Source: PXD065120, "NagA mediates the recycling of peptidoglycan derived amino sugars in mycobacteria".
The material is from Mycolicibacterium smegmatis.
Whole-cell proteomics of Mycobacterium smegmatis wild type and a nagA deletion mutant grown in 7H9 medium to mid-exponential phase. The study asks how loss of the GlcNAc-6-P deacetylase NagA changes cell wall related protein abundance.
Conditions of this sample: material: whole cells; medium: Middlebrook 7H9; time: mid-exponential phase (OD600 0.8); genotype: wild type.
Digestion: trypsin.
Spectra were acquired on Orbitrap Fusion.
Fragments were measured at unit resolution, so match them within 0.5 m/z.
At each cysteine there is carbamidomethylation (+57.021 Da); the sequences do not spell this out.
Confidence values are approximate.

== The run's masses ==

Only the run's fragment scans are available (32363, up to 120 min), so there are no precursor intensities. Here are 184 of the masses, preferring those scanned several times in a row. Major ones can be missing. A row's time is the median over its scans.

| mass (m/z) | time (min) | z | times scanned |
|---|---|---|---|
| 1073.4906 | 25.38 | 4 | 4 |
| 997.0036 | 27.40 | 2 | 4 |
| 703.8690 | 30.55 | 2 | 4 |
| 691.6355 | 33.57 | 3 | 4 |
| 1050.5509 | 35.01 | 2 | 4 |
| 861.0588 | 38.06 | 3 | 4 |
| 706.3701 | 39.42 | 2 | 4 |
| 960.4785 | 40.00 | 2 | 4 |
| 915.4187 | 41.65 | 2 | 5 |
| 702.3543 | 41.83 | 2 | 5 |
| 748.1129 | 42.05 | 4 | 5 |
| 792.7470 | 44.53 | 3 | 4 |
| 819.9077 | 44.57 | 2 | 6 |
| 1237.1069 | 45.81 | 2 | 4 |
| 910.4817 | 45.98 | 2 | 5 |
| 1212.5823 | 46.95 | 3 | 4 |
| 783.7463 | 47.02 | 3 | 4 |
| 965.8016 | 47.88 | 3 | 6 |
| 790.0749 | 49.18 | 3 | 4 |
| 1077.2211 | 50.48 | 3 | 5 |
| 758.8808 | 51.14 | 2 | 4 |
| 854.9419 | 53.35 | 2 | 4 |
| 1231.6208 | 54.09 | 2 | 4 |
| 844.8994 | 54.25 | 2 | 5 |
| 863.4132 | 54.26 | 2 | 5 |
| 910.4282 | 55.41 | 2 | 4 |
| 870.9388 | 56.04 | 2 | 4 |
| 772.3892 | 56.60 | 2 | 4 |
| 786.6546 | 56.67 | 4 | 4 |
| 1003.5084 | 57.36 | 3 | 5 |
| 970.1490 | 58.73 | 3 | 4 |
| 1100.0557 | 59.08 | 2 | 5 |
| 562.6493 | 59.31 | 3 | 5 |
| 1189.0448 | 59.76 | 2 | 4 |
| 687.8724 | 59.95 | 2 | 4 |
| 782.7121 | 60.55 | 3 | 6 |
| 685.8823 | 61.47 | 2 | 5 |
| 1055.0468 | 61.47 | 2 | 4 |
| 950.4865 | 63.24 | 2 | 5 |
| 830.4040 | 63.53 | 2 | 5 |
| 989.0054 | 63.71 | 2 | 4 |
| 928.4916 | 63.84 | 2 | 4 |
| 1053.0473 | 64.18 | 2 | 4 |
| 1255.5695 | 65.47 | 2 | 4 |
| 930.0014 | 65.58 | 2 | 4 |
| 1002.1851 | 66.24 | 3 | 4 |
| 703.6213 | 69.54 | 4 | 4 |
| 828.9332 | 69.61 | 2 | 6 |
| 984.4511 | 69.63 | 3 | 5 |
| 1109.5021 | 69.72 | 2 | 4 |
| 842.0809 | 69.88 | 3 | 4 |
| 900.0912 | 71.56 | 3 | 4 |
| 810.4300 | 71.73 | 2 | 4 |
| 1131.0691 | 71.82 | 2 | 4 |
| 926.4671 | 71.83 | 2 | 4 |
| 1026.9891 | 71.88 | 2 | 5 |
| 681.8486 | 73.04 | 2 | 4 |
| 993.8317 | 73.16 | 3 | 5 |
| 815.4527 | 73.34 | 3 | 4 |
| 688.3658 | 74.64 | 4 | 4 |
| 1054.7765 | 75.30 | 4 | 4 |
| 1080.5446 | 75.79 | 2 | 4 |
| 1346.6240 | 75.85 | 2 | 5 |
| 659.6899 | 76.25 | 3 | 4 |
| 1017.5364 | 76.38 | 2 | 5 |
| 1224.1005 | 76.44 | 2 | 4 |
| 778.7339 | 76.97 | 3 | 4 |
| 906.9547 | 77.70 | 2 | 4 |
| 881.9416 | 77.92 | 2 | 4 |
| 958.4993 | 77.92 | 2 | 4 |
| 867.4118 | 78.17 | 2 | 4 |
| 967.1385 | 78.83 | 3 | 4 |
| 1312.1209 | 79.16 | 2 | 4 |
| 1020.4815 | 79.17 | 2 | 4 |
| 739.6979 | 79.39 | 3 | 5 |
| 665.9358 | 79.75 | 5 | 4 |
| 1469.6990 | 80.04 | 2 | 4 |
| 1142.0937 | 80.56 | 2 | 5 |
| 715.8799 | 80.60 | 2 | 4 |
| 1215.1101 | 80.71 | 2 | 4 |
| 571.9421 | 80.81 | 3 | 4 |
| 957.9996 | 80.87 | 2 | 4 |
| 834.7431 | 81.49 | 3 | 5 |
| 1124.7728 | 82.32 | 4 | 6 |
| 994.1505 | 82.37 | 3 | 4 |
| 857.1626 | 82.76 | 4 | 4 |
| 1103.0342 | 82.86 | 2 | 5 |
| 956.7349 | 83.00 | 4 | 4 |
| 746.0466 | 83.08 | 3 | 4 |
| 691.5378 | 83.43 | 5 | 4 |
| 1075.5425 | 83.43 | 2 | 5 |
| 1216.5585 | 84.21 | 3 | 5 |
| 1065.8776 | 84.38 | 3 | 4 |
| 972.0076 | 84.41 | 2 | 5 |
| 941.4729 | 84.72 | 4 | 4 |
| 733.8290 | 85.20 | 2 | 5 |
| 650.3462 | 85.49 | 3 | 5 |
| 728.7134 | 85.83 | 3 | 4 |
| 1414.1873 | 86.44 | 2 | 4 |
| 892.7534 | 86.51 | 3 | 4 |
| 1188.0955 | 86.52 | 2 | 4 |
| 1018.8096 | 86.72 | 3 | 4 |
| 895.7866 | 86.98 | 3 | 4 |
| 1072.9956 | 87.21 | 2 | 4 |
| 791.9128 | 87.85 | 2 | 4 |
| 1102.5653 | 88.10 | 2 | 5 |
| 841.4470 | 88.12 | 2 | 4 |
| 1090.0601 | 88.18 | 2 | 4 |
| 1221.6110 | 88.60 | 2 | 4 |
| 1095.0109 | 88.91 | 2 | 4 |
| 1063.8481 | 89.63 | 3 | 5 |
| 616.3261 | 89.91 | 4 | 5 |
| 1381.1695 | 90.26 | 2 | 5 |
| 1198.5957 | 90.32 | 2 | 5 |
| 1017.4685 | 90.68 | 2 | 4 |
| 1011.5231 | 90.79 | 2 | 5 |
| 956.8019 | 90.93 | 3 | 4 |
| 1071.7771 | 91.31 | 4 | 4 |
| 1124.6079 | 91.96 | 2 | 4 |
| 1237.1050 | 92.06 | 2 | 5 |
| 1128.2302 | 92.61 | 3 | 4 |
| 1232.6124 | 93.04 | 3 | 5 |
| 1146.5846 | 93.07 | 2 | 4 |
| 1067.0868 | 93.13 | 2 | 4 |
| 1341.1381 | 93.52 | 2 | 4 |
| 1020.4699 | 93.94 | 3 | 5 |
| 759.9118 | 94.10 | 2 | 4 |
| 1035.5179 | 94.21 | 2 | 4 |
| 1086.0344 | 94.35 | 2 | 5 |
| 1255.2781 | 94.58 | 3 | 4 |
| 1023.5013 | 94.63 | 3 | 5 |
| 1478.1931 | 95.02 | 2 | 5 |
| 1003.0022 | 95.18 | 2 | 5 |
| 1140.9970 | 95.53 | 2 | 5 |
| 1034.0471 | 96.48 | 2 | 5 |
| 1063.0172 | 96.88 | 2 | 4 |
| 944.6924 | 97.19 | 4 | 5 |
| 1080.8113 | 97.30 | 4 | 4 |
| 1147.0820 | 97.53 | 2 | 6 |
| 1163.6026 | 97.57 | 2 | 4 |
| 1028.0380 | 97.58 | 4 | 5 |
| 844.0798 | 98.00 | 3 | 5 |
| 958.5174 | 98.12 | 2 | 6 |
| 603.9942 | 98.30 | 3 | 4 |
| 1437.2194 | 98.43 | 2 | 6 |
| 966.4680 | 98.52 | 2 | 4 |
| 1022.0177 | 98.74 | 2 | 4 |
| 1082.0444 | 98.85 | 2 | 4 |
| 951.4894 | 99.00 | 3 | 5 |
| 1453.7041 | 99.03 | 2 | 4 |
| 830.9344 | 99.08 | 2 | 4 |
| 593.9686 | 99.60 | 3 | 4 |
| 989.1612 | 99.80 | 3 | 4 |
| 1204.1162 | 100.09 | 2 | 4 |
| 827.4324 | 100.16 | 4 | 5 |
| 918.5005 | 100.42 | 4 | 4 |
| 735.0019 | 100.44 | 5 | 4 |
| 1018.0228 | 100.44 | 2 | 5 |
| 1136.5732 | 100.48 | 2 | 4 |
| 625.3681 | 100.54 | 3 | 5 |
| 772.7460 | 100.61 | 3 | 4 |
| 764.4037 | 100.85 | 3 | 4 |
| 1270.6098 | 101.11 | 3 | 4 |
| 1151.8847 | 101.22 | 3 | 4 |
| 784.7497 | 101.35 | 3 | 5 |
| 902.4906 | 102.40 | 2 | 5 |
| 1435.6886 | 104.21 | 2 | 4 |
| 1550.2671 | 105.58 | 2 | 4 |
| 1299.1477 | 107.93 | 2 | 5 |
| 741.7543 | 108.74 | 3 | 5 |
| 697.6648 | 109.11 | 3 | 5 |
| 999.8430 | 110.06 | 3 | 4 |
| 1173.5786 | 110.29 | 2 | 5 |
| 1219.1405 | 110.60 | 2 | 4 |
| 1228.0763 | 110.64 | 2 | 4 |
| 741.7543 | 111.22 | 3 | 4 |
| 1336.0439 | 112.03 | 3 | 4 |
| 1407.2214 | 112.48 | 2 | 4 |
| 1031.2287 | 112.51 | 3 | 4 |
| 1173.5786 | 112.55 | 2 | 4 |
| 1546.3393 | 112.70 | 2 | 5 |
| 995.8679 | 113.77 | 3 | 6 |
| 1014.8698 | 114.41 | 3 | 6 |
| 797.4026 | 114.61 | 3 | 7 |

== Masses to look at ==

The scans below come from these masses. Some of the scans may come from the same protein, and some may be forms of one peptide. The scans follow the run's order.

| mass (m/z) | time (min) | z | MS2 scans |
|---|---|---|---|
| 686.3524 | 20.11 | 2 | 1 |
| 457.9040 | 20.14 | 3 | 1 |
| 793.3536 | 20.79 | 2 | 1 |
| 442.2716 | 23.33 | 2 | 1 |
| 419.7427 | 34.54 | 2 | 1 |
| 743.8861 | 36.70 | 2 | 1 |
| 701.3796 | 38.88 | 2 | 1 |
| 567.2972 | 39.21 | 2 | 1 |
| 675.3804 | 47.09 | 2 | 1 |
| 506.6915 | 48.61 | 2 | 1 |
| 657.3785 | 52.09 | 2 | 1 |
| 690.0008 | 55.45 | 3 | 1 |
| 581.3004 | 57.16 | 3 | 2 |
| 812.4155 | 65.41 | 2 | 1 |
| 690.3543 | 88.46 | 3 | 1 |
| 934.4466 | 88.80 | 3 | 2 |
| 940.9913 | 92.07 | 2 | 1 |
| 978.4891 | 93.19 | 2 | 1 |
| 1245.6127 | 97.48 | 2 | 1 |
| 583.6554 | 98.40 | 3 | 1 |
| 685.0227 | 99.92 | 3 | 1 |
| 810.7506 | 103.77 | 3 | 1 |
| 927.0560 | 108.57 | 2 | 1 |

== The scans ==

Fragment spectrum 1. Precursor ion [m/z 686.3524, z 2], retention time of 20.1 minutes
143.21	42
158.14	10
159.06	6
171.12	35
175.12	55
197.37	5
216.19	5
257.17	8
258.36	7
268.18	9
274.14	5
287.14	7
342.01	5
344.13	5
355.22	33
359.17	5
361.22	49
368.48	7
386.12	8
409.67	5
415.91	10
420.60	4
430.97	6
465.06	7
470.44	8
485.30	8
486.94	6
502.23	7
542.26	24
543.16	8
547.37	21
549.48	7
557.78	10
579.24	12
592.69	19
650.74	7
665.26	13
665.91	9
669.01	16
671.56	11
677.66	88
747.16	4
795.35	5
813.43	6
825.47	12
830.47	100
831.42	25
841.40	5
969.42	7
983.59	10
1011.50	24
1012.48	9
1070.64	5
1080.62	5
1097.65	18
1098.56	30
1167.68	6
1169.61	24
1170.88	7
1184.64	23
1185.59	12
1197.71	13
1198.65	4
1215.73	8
Best hit: AVSGARPGEGESVR
Estimated confidence: 99%
Other contenders: none found
Source protein: Cobalamin biosynthesis protein cobIJ (MSMEG_3873, A0QZ26)
Annotation: 830.47 [y8], 677.66 [p-H2O^2], 175.12 [y1], 361.22 [y3], 143.21 [a2], 171.12 [b2], 1098.56 [b12], 831.42 [y8 iso1], 1011.50 [b11], 1169.61 [a13], 542.26 [b6], 1184.64 [y12-NH3], 547.37 [y5], 1097.65 [y11-NH3], 1197.71 [b13], 1185.59 [y12-NH3 iso1], 825.47 [b9], 158.14 [y1-NH3], 557.78 [y11^2], 415.91 [y8^2], 1012.48 [b11 iso1], 257.17 [y2-NH3], 386.12 [b5], 543.16 [b6 iso1], 287.14 [a4], 969.42 [y9-NH3], 813.43 [y8-NH3], 274.14 [y2], 344.13 [y3-NH3], 1070.64 [a12], 1080.62 [b12-H2O], 1198.65 [b13 iso1]

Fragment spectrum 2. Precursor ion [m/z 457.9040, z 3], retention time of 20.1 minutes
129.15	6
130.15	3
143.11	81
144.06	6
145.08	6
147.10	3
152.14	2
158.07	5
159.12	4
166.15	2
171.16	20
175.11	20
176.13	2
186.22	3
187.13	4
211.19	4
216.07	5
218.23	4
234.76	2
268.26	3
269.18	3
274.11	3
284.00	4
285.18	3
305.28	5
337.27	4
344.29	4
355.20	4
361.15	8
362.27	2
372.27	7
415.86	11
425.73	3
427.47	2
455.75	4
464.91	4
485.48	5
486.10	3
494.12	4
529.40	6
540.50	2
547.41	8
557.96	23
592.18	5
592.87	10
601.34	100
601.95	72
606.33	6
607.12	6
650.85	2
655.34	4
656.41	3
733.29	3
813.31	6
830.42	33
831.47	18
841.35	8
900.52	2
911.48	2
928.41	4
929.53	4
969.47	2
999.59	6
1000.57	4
Same neutral mass as scan 1, at another charge and at about the same time. Shared peaks include scan 1's b2, y1, y3, y5, y8, y8^2 and y11^2.
Best hit: AVSGARPGEGESVR
Estimated confidence: 99%
Other contenders: none found
Source protein: Cobalamin biosynthesis protein cobIJ (MSMEG_3873, A0QZ26)
Annotation: 601.34 [y12^2], 143.11 [a2], 830.42 [y8], 557.96 [y11^2], 175.11 [y1], 171.16 [b2], 831.47 [y8 iso1], 415.86 [y8^2], 547.41 [y5], 361.15 [y3], 733.29 [y7], 650.85 [y13^2], 362.27 [y3 iso1], 969.47 [y9-NH3]

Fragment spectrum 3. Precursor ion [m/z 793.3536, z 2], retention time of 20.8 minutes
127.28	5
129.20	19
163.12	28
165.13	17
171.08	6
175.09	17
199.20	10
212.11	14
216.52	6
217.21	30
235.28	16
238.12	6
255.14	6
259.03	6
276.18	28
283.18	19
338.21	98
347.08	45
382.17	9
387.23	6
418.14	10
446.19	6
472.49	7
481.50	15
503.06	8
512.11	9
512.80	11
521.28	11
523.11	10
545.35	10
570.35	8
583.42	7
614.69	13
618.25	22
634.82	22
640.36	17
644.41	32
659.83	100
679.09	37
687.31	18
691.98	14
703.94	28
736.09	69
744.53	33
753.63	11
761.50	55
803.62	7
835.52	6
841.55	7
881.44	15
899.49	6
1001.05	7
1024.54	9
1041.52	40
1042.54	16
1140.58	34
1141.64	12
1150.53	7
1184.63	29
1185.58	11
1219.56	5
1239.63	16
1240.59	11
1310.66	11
Best hit: M[Oxidation]QAVVCHGPHDYR
Estimated confidence: 99%
Other contenders: none found
Source protein: Erythritol/L-threitol dehydrogenase (eltD, A0QXD8)
Annotation: 338.21 [y2], 347.08 [b3], 1041.52 [y8], 1140.58 [y9], 744.53 [y6], 276.18 [b2], 687.31 [y5 or b6-H2O], 175.09 [y1], 1042.54 [y8 iso1], 1239.63 [y10], 881.44 [y7 or b8-H2O], 1141.64 [y9 iso1], 1240.59 [y10 iso1], 521.28 [y8^2], 1310.66 [y11], 545.35 [b5], 1024.54 [y8-NH3], 446.19 [b4], 259.03 [b2-NH3], 899.49 [b8]

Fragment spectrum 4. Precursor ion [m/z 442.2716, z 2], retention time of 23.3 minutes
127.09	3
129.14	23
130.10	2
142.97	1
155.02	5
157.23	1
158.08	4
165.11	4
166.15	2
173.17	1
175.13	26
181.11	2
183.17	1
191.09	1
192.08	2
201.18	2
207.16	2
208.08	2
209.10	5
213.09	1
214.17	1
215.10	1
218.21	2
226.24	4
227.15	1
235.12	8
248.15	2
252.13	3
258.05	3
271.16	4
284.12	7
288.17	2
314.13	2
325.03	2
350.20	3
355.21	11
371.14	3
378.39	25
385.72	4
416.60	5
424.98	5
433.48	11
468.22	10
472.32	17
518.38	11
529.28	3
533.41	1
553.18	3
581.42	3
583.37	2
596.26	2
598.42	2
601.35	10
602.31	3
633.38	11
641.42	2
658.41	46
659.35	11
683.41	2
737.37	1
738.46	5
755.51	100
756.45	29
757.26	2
Best hit: KPGEALIR
Estimated confidence: 99%
Other contenders: none found
Source protein: Erythritol/L-threitol dehydrogenase (eltD, A0QXD8)
Annotation: 755.51 [y7], 658.41 [y6], 756.45 [y7 iso1], 175.13 [y1], 378.39 [y7^2], 472.32 [y4], 433.48 [p-H2O^2], 659.35 [y6 iso1], 355.21 [b7^2], 601.35 [y5], 209.10 [b2-NH3], 738.46 [y7-NH3], 158.08 [y1-NH3], 226.24 [b2], 271.16 [y2-NH3], 602.31 [y5 iso1], 288.17 [y2], 208.08 [b2-H2O]

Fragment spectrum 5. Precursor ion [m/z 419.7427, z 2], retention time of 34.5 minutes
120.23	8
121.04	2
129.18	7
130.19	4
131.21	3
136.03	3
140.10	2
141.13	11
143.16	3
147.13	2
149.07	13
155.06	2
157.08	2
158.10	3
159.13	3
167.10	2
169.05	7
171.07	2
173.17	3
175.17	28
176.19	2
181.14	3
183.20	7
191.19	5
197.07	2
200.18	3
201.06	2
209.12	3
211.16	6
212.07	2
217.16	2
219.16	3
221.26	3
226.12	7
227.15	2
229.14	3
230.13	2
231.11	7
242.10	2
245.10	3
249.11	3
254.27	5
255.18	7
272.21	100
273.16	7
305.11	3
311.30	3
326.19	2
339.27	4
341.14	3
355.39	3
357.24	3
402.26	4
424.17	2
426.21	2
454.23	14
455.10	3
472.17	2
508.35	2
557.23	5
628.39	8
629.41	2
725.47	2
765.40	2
Best hit: LPAGIDPR
Estimated confidence: 99%
Other contenders: none found
Source protein: Oxidoreductase, zinc-binding dehydrogenase family protein (MSMEG_3094, A0QWX1)
Annotation: 272.21 [y2], 175.17 [y1], 628.39 [y6], 255.18 [y2-NH3], 183.20 [a2], 211.16 [b2], 339.27 [b4], 158.10 [y1-NH3], 629.41 [y6 iso1]

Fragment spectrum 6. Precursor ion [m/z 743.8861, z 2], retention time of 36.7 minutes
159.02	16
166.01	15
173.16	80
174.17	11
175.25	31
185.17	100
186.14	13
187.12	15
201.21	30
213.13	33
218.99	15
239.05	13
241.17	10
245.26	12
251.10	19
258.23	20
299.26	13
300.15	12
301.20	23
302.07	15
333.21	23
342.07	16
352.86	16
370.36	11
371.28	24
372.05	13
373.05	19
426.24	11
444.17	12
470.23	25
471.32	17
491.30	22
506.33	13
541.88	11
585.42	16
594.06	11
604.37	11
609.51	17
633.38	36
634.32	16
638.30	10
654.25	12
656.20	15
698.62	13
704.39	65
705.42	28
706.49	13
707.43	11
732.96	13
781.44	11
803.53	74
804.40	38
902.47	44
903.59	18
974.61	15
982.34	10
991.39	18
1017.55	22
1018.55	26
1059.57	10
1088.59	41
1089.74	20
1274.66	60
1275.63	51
Best hit: VIGEADVVAYHSAR
Estimated confidence: 99%
Other contenders: none found
Source protein: Cobalamin biosynthesis protein cobIJ (MSMEG_3873, A0QZ26)
Annotation: 185.17 [a2], 803.53 [y7], 704.39 [y6], 1274.66 [y12], 1275.63 [y12 iso1], 902.47 [y8], 1088.59 [y10], 804.40 [y7 iso1], 633.38 [y5], 213.13 [b2], 175.25 [y1], 705.42 [y6 iso1], 470.23 [y4 or b5], 371.28 [a4], 333.21 [y3], 1017.55 [y9 or b10], 1089.74 [y10 iso1], 903.59 [y8 iso1], 609.51 [y11^2], 634.32 [y5 iso1], 585.42 [b6]

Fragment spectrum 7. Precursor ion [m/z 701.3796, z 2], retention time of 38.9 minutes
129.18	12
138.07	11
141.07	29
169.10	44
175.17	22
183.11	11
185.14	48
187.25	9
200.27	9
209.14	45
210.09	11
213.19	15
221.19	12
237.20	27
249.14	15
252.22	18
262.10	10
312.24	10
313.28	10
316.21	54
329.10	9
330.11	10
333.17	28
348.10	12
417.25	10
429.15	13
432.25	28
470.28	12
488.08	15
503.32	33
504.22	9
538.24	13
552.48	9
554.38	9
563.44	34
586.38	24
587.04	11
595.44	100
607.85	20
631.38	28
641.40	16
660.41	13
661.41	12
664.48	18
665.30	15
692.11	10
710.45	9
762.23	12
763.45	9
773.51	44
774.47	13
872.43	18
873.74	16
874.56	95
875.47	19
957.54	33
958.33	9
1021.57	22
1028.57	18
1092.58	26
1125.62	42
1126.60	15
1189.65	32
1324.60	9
Best hit: VIPAM[Oxidation]TAAQAVASR
Estimated confidence: 99%
Other contenders: none found
Source protein: Cobalamin biosynthesis protein cobIJ (MSMEG_3873, A0QZ26)
Annotation: 595.44 [y12^2], 874.56 [y9], 316.21 [y3-NH3], 185.14 [a2], 773.51 [y8], 503.32 [y5], 1189.65 [y12], 631.38 [y6], 333.17 [y3], 432.25 [y4], 1092.58 [y11], 175.17 [y1], 1021.57 [y10], 875.47 [y9 iso1], 213.19 [b2], 774.47 [y8 iso1], 262.10 [y2], 504.22 [y5 iso1]

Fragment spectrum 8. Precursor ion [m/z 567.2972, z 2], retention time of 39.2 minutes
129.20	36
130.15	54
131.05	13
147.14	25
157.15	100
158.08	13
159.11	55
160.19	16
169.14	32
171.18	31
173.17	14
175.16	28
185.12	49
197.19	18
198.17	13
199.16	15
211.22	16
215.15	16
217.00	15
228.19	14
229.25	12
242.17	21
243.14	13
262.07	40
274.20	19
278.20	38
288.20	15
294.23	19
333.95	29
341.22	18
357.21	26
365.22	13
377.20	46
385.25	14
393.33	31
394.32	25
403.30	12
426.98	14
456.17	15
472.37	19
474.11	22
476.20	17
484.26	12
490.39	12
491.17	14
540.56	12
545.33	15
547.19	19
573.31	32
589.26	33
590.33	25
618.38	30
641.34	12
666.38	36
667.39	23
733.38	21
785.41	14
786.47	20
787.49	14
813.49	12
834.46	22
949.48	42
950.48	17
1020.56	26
Best hit: LADTDAAVVMK
Estimated confidence: 99%
Other contenders: none found
Source protein: Cobalamin biosynthesis protein cobIJ (MSMEG_3873, A0QZ26)
Annotation: 157.15 [a2], 130.15 [y1-NH3], 185.12 [b2], 377.20 [y3], 949.48 [y9], 278.20 [y2], 129.20 [y1-H2O], 618.38 [y6], 1020.56 [y10], 147.14 [y1], 834.46 [y8], 733.38 [y7], 274.20 [y5^2], 950.48 [y9 iso1], 476.20 [y4]

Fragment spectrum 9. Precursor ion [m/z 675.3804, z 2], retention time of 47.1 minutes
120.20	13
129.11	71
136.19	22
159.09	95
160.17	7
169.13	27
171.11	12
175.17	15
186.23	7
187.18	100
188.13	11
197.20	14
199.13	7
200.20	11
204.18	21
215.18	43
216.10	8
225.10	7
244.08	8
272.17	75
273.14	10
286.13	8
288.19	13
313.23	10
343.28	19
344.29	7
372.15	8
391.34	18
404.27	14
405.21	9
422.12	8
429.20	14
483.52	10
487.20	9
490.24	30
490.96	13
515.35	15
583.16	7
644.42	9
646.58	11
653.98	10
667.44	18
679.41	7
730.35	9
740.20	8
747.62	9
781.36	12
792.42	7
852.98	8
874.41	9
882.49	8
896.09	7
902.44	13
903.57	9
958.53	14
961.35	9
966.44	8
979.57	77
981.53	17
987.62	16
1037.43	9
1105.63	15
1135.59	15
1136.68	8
Best hit: TLGVPTHELLGGR
Estimated confidence: 99%
Other contenders: none found
Source protein: Mandelate racemase/muconate lactonizing protein (Galactonate dehydratase) (MSMEI_6017, I7GG66)
Annotation: 187.18 [a2], 979.57 [y9], 272.17 [b3], 215.18 [b2], 490.24 [y9^2], 343.28 [a4], 391.34 [y7^2], 1135.59 [y11], 515.35 [y5], 175.17 [y1], 197.20 [b2-H2O], 781.36 [y7], 644.42 [y6], 882.49 [y8], 1136.68 [y11 iso1], 244.08 [a3]

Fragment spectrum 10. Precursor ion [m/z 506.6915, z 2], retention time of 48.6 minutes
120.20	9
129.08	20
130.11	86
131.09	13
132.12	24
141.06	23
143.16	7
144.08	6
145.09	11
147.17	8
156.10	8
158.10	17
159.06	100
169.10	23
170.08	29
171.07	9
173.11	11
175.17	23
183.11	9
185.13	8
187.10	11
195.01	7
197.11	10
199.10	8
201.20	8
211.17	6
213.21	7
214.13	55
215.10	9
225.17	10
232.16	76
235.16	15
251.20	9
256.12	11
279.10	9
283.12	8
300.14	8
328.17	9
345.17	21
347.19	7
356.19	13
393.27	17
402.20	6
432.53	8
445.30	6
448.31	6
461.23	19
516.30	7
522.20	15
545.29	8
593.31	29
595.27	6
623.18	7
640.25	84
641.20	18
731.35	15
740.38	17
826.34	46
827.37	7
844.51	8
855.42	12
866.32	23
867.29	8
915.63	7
Best hit: no confident match

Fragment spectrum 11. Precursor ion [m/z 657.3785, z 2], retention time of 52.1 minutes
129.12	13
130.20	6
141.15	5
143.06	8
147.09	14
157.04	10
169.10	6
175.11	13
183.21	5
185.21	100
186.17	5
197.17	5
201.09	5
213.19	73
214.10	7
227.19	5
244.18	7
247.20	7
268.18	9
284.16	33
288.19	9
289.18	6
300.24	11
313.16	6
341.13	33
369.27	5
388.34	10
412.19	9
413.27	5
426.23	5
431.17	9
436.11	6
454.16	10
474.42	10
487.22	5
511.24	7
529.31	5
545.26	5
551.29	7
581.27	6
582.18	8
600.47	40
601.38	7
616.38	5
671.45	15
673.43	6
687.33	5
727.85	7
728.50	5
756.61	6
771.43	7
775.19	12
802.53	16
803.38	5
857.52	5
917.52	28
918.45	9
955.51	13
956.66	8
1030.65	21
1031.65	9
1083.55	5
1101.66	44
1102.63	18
Best hit: VIALDMAPDKLK
Estimated confidence: 99%
Other contenders: none found
Source protein: Erythritol/L-threitol dehydrogenase (eltD, A0QXD8)
Annotation: 185.21 [a2], 213.19 [b2], 1101.66 [y10], 600.47 [y5], 284.16 [b3], 917.52 [y8], 1030.65 [y9], 1102.63 [y10 iso1], 802.53 [y7], 671.45 [y6], 147.09 [y1], 129.12 [y1-H2O], 388.34 [y3], 918.45 [y8 iso1], 1031.65 [y9 iso1], 601.38 [y5 iso1], 1083.55 [y10-H2O], 803.38 [y7 iso1], 369.27 [a4]

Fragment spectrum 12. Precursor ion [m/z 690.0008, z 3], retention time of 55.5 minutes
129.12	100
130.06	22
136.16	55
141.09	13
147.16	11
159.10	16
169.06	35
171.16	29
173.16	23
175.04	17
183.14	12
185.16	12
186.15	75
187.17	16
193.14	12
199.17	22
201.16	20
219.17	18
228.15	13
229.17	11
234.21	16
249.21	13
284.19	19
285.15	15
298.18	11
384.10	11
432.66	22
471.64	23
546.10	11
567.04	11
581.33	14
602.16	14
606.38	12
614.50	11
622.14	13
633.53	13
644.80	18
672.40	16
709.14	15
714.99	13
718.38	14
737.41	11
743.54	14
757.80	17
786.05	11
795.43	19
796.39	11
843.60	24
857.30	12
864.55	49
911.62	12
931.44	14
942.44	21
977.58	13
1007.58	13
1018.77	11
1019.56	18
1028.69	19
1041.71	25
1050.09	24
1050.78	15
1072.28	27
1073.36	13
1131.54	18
Best hit: TPGAM[Oxidation]ASYM[Oxidation]VYPAEALVHK
Estimated confidence: 99%
Other contenders: none found
Source protein: Erythritol/L-threitol dehydrogenase (eltD, A0QXD8)
Annotation: 129.12 [y1-H2O], 136.16 [Y immonium], 864.55 [y8], 171.16 [a2], 843.60 [b16^2], 199.17 [b2], 942.44 [b9], 795.43 [b8], 284.19 [y2], 228.15 [a3], 147.16 [y1], 796.39 [b8 iso1]

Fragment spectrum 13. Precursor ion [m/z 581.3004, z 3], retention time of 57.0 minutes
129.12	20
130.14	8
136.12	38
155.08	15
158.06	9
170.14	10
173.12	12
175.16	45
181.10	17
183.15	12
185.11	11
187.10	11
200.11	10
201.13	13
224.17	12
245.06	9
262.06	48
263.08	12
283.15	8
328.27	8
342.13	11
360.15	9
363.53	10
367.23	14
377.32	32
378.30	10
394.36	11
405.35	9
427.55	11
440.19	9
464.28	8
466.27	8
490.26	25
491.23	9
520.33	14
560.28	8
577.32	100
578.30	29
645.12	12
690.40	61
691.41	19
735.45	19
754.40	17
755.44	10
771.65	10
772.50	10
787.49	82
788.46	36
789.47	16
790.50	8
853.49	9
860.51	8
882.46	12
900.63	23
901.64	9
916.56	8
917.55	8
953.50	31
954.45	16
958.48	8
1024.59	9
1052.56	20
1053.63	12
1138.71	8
Best hit: AGAPLGHDYAVISLSDR
Estimated confidence: 98%
Other contenders: none found
Source protein: Cobalamin biosynthesis protein cobIJ (MSMEG_3873, A0QZ26)
Annotation: 577.32 [y5], 690.40 [y6], 175.16 [y1], 136.12 [Y immonium], 377.32 [y3], 953.50 [b10], 578.30 [y5 iso1], 490.26 [y4], 129.12 [b2], 1052.56 [b11], 691.41 [y6 iso1], 954.45 [b10 iso1], 789.47 [y7], 882.46 [b9], 1053.63 [b11 iso1], 200.11 [b3], 378.30 [y3 iso1], 491.23 [y4 iso1], 360.15 [y3-NH3 or b8^2], 1138.71 [y10], 860.51 [y8], 790.50 [y7 iso1], 560.28 [y5-NH3]

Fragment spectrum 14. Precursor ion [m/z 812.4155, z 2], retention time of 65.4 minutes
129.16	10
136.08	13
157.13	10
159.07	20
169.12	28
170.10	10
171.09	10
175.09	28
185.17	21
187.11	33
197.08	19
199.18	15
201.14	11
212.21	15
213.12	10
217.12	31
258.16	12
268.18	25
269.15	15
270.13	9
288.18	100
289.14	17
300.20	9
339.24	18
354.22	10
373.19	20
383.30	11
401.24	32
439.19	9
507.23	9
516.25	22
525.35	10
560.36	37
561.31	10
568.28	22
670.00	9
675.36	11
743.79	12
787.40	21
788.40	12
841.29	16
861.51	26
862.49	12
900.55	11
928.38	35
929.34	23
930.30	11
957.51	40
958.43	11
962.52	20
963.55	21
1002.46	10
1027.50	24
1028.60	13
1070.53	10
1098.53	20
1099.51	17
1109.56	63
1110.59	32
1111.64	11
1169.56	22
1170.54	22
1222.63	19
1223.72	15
Best hit: DAVGPNIGIGVDFHGR
Estimated confidence: 99%
Other contenders: none found
Source protein: Mandelate racemase/muconate lactonizing protein (Galactonate dehydratase) (MSMEI_6017, I7GG66)
Annotation: 957.51 [y9], 187.11 [b2], 169.12 [b2-H2O], 175.09 [y1], 268.18 [b3-H2O], 516.25 [y4], 787.40 [y7], 159.07 [a2], 258.16 [a3], 788.40 [y7 iso1], 900.55 [y8], 958.43 [y9 iso1], 157.13 [y1-H2O], 1070.53 [y10], 670.00 [y13^2]

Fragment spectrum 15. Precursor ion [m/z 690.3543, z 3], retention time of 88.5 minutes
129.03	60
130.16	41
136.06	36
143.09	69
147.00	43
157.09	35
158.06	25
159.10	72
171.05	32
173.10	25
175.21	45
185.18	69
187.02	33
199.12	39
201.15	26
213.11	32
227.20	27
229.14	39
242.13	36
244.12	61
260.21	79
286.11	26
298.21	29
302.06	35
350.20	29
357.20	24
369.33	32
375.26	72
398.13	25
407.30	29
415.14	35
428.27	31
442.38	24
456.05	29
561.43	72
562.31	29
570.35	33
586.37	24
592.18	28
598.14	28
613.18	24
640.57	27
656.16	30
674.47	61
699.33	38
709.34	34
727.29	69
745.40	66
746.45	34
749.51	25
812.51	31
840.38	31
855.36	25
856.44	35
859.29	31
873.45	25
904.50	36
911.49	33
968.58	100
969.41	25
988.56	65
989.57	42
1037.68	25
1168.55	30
Best hit: GGGIHM[Oxidation]SALAGIDQALWDLK
Estimated confidence: 99%
Other contenders: none found
Source protein: Mandelate racemase/muconate lactonizing protein (Galactonate dehydratase) (MSMEI_6017, I7GG66)
Annotation: 968.58 [b11], 260.21 [y2], 375.26 [y3], 561.43 [y4], 159.10 [W immonium], 727.29 [b8], 745.40 [y6], 988.56 [y8], 674.47 [y5], 129.03 [y1-H2O], 147.00 [y1], 989.57 [y8 iso1], 242.13 [y2-H2O], 746.45 [y6 iso1], 911.49 [b10], 840.38 [b9], 656.16 [b7], 562.31 [y4 iso1], 456.05 [b10^2], 969.41 [b11 iso1], 873.45 [y7], 855.36 [y7-H2O], 357.20 [y3-H2O]

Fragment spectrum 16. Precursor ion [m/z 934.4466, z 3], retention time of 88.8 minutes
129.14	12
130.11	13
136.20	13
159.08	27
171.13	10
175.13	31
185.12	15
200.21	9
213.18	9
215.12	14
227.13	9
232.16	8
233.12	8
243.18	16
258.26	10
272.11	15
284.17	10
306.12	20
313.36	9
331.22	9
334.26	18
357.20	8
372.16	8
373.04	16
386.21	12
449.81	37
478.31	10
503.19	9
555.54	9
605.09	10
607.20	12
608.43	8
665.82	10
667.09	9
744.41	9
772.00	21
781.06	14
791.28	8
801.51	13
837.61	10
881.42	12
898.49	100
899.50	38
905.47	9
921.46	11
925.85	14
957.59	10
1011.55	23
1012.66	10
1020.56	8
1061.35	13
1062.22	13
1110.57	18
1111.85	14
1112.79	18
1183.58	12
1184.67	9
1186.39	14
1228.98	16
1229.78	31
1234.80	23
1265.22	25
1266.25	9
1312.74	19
Best hit: FWGDENRPAWAETMVIPGHEFVGR
Estimated confidence: 99%
Other contenders: none found
Source protein: Erythritol/L-threitol dehydrogenase (eltD, A0QXD8)
Annotation: 898.49 [y8], 899.50 [y8 iso1], 449.81 [y8^2], 175.13 [y1], 159.08 [W immonium], 1011.55 [y9], 1234.80 [y22^2], 772.00 [y14^2 or b13-H2O^2], 306.12 [a2], 1110.57 [y10], 334.26 [b2], 781.06 [b13^2], 215.12 [y2-NH3], 801.51 [y7], 881.42 [y8-NH3], 607.20 [y5 or a5], 665.82 [b11^2], 837.61 [b14-H2O^2], 1012.66 [y9 iso1], 478.31 [y4], 905.47 [b7], 331.22 [y3], 744.41 [y6], 1020.56 [b18-H2O^2], 232.16 [y2]

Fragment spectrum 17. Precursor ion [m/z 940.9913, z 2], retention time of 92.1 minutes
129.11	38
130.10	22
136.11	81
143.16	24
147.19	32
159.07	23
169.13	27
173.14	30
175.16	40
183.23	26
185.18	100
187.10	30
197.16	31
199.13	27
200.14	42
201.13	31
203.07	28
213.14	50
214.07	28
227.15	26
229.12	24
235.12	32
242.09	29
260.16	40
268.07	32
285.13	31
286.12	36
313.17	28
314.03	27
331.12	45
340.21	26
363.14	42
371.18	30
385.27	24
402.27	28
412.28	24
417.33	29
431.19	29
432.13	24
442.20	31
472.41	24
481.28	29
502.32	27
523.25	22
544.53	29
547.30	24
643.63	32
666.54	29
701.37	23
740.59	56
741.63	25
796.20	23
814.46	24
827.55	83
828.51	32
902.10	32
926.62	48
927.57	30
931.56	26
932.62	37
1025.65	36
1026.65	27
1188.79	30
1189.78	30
Best hit: SDGAYAQYVVSPVGNLLK
Estimated confidence: 99%
Other contenders: none found
Source protein: Oxidoreductase, zinc-binding dehydrogenase family protein (MSMEG_3094, A0QWX1)
Annotation: 185.18 [b2-H2O], 827.55 [y8], 136.11 [Y immonium], 740.59 [y7], 926.62 [y9], 331.12 [b4], 260.16 [b3 or y2], 175.16 [a2], 129.11 [y1-H2O], 1025.65 [y10], 147.19 [y1], 643.63 [y6], 828.51 [y8 iso1], 927.57 [y9 iso1], 1188.79 [y11], 242.09 [b3-H2O], 544.53 [y5], 313.17 [b4-H2O], 203.07 [b2], 1026.65 [y10 iso1], 741.63 [y7 iso1], 547.30 [b6-H2O]

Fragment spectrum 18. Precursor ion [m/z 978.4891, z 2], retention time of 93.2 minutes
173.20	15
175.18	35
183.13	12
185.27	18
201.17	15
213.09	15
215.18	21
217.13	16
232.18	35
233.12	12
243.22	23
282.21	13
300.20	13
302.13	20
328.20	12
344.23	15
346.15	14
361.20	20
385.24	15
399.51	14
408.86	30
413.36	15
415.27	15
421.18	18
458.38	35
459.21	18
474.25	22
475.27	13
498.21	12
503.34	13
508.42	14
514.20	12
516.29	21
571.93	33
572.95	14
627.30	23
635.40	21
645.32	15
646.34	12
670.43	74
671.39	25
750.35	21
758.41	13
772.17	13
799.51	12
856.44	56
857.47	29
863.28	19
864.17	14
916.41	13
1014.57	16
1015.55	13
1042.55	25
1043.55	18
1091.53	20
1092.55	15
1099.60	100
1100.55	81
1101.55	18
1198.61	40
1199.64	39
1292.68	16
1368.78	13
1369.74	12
Best hit: IETDEGLVGWGEPVLEGR
Estimated confidence: 99%
Other contenders: none found
Source protein: Mandelate racemase/muconate lactonizing protein (Galactonate dehydratase) (MSMEI_6017, I7GG66)
Annotation: 1099.60 [y10], 670.43 [y6], 856.44 [y8], 1198.61 [y11], 232.18 [y2], 175.18 [y1], 857.47 [b8], 1042.55 [y9], 671.39 [y6 iso1], 627.30 [b6-H2O], 243.22 [b2], 474.25 [y4], 215.18 [a2 or y2-NH3], 361.20 [y3], 1043.55 [y9 iso1], 459.21 [b4], 645.32 [b6], 344.23 [b3], 758.41 [b7], 1368.78 [y13], 1369.74 [y13 iso1], 799.51 [y7]

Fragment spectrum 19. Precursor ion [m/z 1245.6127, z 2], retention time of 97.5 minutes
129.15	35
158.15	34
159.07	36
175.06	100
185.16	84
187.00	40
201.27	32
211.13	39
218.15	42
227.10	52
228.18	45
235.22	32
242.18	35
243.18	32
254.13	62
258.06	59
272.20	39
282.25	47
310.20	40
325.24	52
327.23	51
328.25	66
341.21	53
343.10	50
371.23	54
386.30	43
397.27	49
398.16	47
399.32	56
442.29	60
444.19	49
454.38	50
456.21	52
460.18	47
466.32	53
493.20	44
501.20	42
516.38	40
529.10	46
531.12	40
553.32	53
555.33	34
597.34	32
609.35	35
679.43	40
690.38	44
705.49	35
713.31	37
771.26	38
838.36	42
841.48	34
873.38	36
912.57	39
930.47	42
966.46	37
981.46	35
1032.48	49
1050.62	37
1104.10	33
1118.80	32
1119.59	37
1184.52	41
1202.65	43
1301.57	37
Best hit: ALSAPETAAVM[Oxidation]DDVANFTDIAPVR
Estimated confidence: 90%
Other contenders: none found
Source protein: Ethyl tert-butyl ether degradation EthD (MSMEG_2953, A0QWI4)
Annotation: 175.06 [y1], 185.16 [b2], 254.13 [b3-H2O], 442.29 [y4], 371.23 [y3], 343.10 [b4], 1032.48 [y9], 1202.65 [y11], 272.20 [b3], 771.26 [y7], 555.33 [y5]

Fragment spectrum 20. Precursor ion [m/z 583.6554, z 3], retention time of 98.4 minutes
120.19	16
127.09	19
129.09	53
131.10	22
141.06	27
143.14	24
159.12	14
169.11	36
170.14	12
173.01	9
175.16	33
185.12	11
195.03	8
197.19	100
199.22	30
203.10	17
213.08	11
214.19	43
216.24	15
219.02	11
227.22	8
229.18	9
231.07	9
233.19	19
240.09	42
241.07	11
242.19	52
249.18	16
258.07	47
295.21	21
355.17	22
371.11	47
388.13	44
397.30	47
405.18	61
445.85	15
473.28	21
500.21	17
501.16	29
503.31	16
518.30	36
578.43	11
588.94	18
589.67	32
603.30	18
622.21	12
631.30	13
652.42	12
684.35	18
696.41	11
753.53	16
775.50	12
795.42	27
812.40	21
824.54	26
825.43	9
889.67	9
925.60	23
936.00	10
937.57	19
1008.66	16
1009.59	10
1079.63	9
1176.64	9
Best hit: AAAMLDPAAIALHGLWK
Estimated confidence: 99%
Other contenders: none found
Source protein: Oxidoreductase, zinc-binding dehydrogenase family protein (MSMEG_3094, A0QWX1)
Annotation: 129.09 [y1-H2O], 371.11 [b8^2], 214.19 [b3], 824.54 [y7], 143.14 [b2], 925.60 [b10], 812.40 [b9], 937.57 [y8], 588.94 [y11^2], 503.31 [y4], 1008.66 [y9], 753.53 [y6], 159.12 [W immonium], 652.42 [b14^2 or b7-H2O], 1009.59 [y9 iso1], 1079.63 [y10], 1176.64 [y11], 825.43 [y7 iso1]

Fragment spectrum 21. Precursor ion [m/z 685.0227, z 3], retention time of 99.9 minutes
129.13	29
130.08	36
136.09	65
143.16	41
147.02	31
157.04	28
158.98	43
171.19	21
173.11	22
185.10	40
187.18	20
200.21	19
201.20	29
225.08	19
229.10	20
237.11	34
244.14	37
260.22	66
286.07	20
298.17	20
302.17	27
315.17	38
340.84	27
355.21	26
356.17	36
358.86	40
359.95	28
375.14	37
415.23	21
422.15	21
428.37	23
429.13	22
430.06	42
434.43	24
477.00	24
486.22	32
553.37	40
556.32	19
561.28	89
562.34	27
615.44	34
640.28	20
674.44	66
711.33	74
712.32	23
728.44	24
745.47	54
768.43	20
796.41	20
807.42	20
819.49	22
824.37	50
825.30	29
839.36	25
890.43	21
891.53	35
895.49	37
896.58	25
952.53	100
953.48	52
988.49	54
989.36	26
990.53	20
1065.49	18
Compared with scan 15, this peptide measures about 15.99 Da lighter. Recurring here: scan 15's y1, y2, y3, y4, y5, y6 and y8. Shifted by that mass: scan 15's b7 to 640.28, b8 to 711.33, b9 to 824.37, b10 to 895.49, b11 to 952.53.
Best hit: GGGIHMSALAGIDQALWDLK
Estimated confidence: 99%
Other contenders: none found
Source protein: Mandelate racemase/muconate lactonizing protein (Galactonate dehydratase) (MSMEI_6017, I7GG66)
Annotation: 952.53 [b11], 561.28 [y4], 711.33 [b8], 674.44 [y5], 260.22 [y2], 745.47 [y6], 988.49 [y8], 953.48 [b11 iso1], 824.37 [b9], 158.98 [W immonium], 553.37 [b6], 895.49 [b10], 375.14 [y3], 356.17 [b8^2], 615.44 [y11^2], 147.02 [y1], 129.13 [y1-H2O], 825.30 [b9 iso1], 562.34 [y4 iso1], 989.36 [y8 iso1], 896.58 [b10 iso1], 477.00 [b11^2], 728.44 [y6-NH3], 712.32 [b8 iso1], 422.15 [b5], 807.42 [y15-H2O^2 or b9-NH3], 640.28 [b7], 796.41 [a9], 1065.49 [b12]

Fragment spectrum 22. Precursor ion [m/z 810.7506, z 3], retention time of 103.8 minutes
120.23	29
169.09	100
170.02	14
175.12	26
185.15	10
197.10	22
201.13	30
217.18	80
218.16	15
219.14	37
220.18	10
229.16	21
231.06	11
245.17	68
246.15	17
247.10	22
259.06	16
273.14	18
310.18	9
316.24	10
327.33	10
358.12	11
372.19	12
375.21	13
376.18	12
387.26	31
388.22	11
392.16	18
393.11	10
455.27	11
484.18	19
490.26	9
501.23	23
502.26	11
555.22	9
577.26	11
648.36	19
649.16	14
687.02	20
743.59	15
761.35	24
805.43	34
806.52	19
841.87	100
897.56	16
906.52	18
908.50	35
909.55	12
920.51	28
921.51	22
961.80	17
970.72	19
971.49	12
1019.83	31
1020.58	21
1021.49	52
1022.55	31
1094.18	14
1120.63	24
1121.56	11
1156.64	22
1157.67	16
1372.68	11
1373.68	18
Best hit: LMFVEEPVLSEHVDGFVDVLR
Estimated confidence: 99%
Other contenders: none found
Source protein: Mandelate racemase/muconate lactonizing protein (Galactonate dehydratase) (MSMEI_6017, I7GG66)
Annotation: 841.87 [b15^2 or y15^2], 217.18 [a2], 245.17 [b2], 805.43 [y7], 387.26 [y3], 1019.83 [y18^2 or y9], 120.23 [F immonium], 920.51 [y8], 175.12 [y1], 1156.64 [y10], 687.02 [y12^2], 970.72 [y17^2], 806.52 [y7 iso1], 392.16 [b3], 1157.67 [y10 iso1], 743.59 [y13^2], 388.22 [y3 iso1], 1372.68 [y12]

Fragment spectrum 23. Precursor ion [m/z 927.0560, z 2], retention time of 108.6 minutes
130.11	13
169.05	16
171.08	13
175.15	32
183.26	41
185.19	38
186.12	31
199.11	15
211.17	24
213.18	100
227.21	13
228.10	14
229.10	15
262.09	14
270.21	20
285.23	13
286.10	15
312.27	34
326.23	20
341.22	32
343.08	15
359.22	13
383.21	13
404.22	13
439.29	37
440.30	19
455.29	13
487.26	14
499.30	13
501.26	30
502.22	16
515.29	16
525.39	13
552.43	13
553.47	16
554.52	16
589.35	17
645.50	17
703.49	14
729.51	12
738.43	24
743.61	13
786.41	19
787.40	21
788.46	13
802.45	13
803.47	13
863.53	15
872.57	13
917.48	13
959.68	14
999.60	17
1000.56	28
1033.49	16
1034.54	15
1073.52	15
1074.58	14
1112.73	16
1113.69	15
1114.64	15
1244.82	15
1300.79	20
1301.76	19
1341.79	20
Best hit: VLVIGAGPIGLFAIQWAK
Estimated confidence: 90%
Other contenders: none found
Source protein: Oxidoreductase, zinc-binding dehydrogenase family protein (MSMEG_3094, A0QWX1)
Annotation: 213.18 [b2], 185.19 [a2], 312.27 [b3], 1300.79 [y12], 1301.76 [y12 iso1], 645.50 [y5], 553.47 [b6], 1033.49 [y9], 515.29 [y4-NH3], 863.53 [y7], 130.11 [y1-NH3], 404.22 [y3], 525.39 [a6]

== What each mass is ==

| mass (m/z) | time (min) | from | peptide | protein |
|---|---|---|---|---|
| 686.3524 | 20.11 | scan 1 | AVSGARPGEGESVR | Cobalamin biosynthesis protein cobIJ (A0QZ26) |
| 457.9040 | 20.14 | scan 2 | AVSGARPGEGESVR | Cobalamin biosynthesis protein cobIJ (A0QZ26) |
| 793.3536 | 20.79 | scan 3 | M[Oxidation]QAVVCHGPHDYR | eltD |
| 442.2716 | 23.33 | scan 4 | KPGEALIR | eltD |
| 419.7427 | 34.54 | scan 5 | LPAGIDPR | Oxidoreductase, zinc-binding dehydrogenase family protein (A0QWX1) |
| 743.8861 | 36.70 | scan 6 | VIGEADVVAYHSAR | Cobalamin biosynthesis protein cobIJ (A0QZ26) |
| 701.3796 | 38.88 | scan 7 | VIPAM[Oxidation]TAAQAVASR | Cobalamin biosynthesis protein cobIJ (A0QZ26) |
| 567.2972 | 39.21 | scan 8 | LADTDAAVVMK | Cobalamin biosynthesis protein cobIJ (A0QZ26) |
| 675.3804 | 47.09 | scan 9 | TLGVPTHELLGGR | Mandelate racemase/muconate lactonizing protein (Galactonate dehydratase) (I7GG66) |
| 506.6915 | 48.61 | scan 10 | unlabelled | - |
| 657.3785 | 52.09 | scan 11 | VIALDMAPDKLK | eltD |
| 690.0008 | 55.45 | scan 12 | TPGAM[Oxidation]ASYM[Oxidation]VYPAEALVHK | eltD |
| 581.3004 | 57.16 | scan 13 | AGAPLGHDYAVISLSDR | Cobalamin biosynthesis protein cobIJ (A0QZ26) |
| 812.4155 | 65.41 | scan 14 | DAVGPNIGIGVDFHGR | Mandelate racemase/muconate lactonizing protein (Galactonate dehydratase) (I7GG66) |
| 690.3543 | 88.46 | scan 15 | GGGIHM[Oxidation]SALAGIDQALWDLK | Mandelate racemase/muconate lactonizing protein (Galactonate dehydratase) (I7GG66) |
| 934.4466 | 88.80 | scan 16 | FWGDENRPAWAETMVIPGHEFVGR | eltD |
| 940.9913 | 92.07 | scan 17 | SDGAYAQYVVSPVGNLLK | Oxidoreductase, zinc-binding dehydrogenase family protein (A0QWX1) |
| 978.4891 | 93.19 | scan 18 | IETDEGLVGWGEPVLEGR | Mandelate racemase/muconate lactonizing protein (Galactonate dehydratase) (I7GG66) |
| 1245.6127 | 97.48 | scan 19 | ALSAPETAAVM[Oxidation]DDVANFTDIAPVR | Ethyl tert-butyl ether degradation EthD (A0QWI4) |
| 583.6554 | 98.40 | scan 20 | AAAMLDPAAIALHGLWK | Oxidoreductase, zinc-binding dehydrogenase family protein (A0QWX1) |
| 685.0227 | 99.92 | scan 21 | GGGIHMSALAGIDQALWDLK | Mandelate racemase/muconate lactonizing protein (Galactonate dehydratase) (I7GG66) |
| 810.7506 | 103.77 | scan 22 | LMFVEEPVLSEHVDGFVDVLR | Mandelate racemase/muconate lactonizing protein (Galactonate dehydratase) (I7GG66) |
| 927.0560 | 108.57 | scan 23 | VLVIGAGPIGLFAIQWAK | Oxidoreductase, zinc-binding dehydrogenase family protein (A0QWX1) |

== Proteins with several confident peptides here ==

- Scans 1, 2, 6, 7, 8 and 13: 5 peptides of Cobalamin biosynthesis protein cobIJ (MSMEG_3873, A0QZ26). These scans cover residues 29-42, 175-185, 355-385 and 442-455 of its 503 residues.
- Scans 3, 4, 11, 12 and 16: 5 peptides of Erythritol/L-threitol dehydrogenase (eltD, A0QXD8). These scans cover residues 9-21, 31-38, 58-81, 135-153 and 211-222 of its 362 residues.
- Scans 5, 17, 20 and 23: 4 peptides of Oxidoreductase, zinc-binding dehydrogenase family protein (MSMEG_3094, A0QWX1). These scans cover residues 132-174 and 183-200 of its 363 residues.
- Scans 9, 14, 15, 18, 21 and 22: 5 peptides of Mandelate racemase/muconate lactonizing protein (Galactonate dehydratase) (MSMEI_6017, I7GG66). These scans cover residues 20-37, 75-94, 97-109, 172-187 and 205-225 of its 382 residues.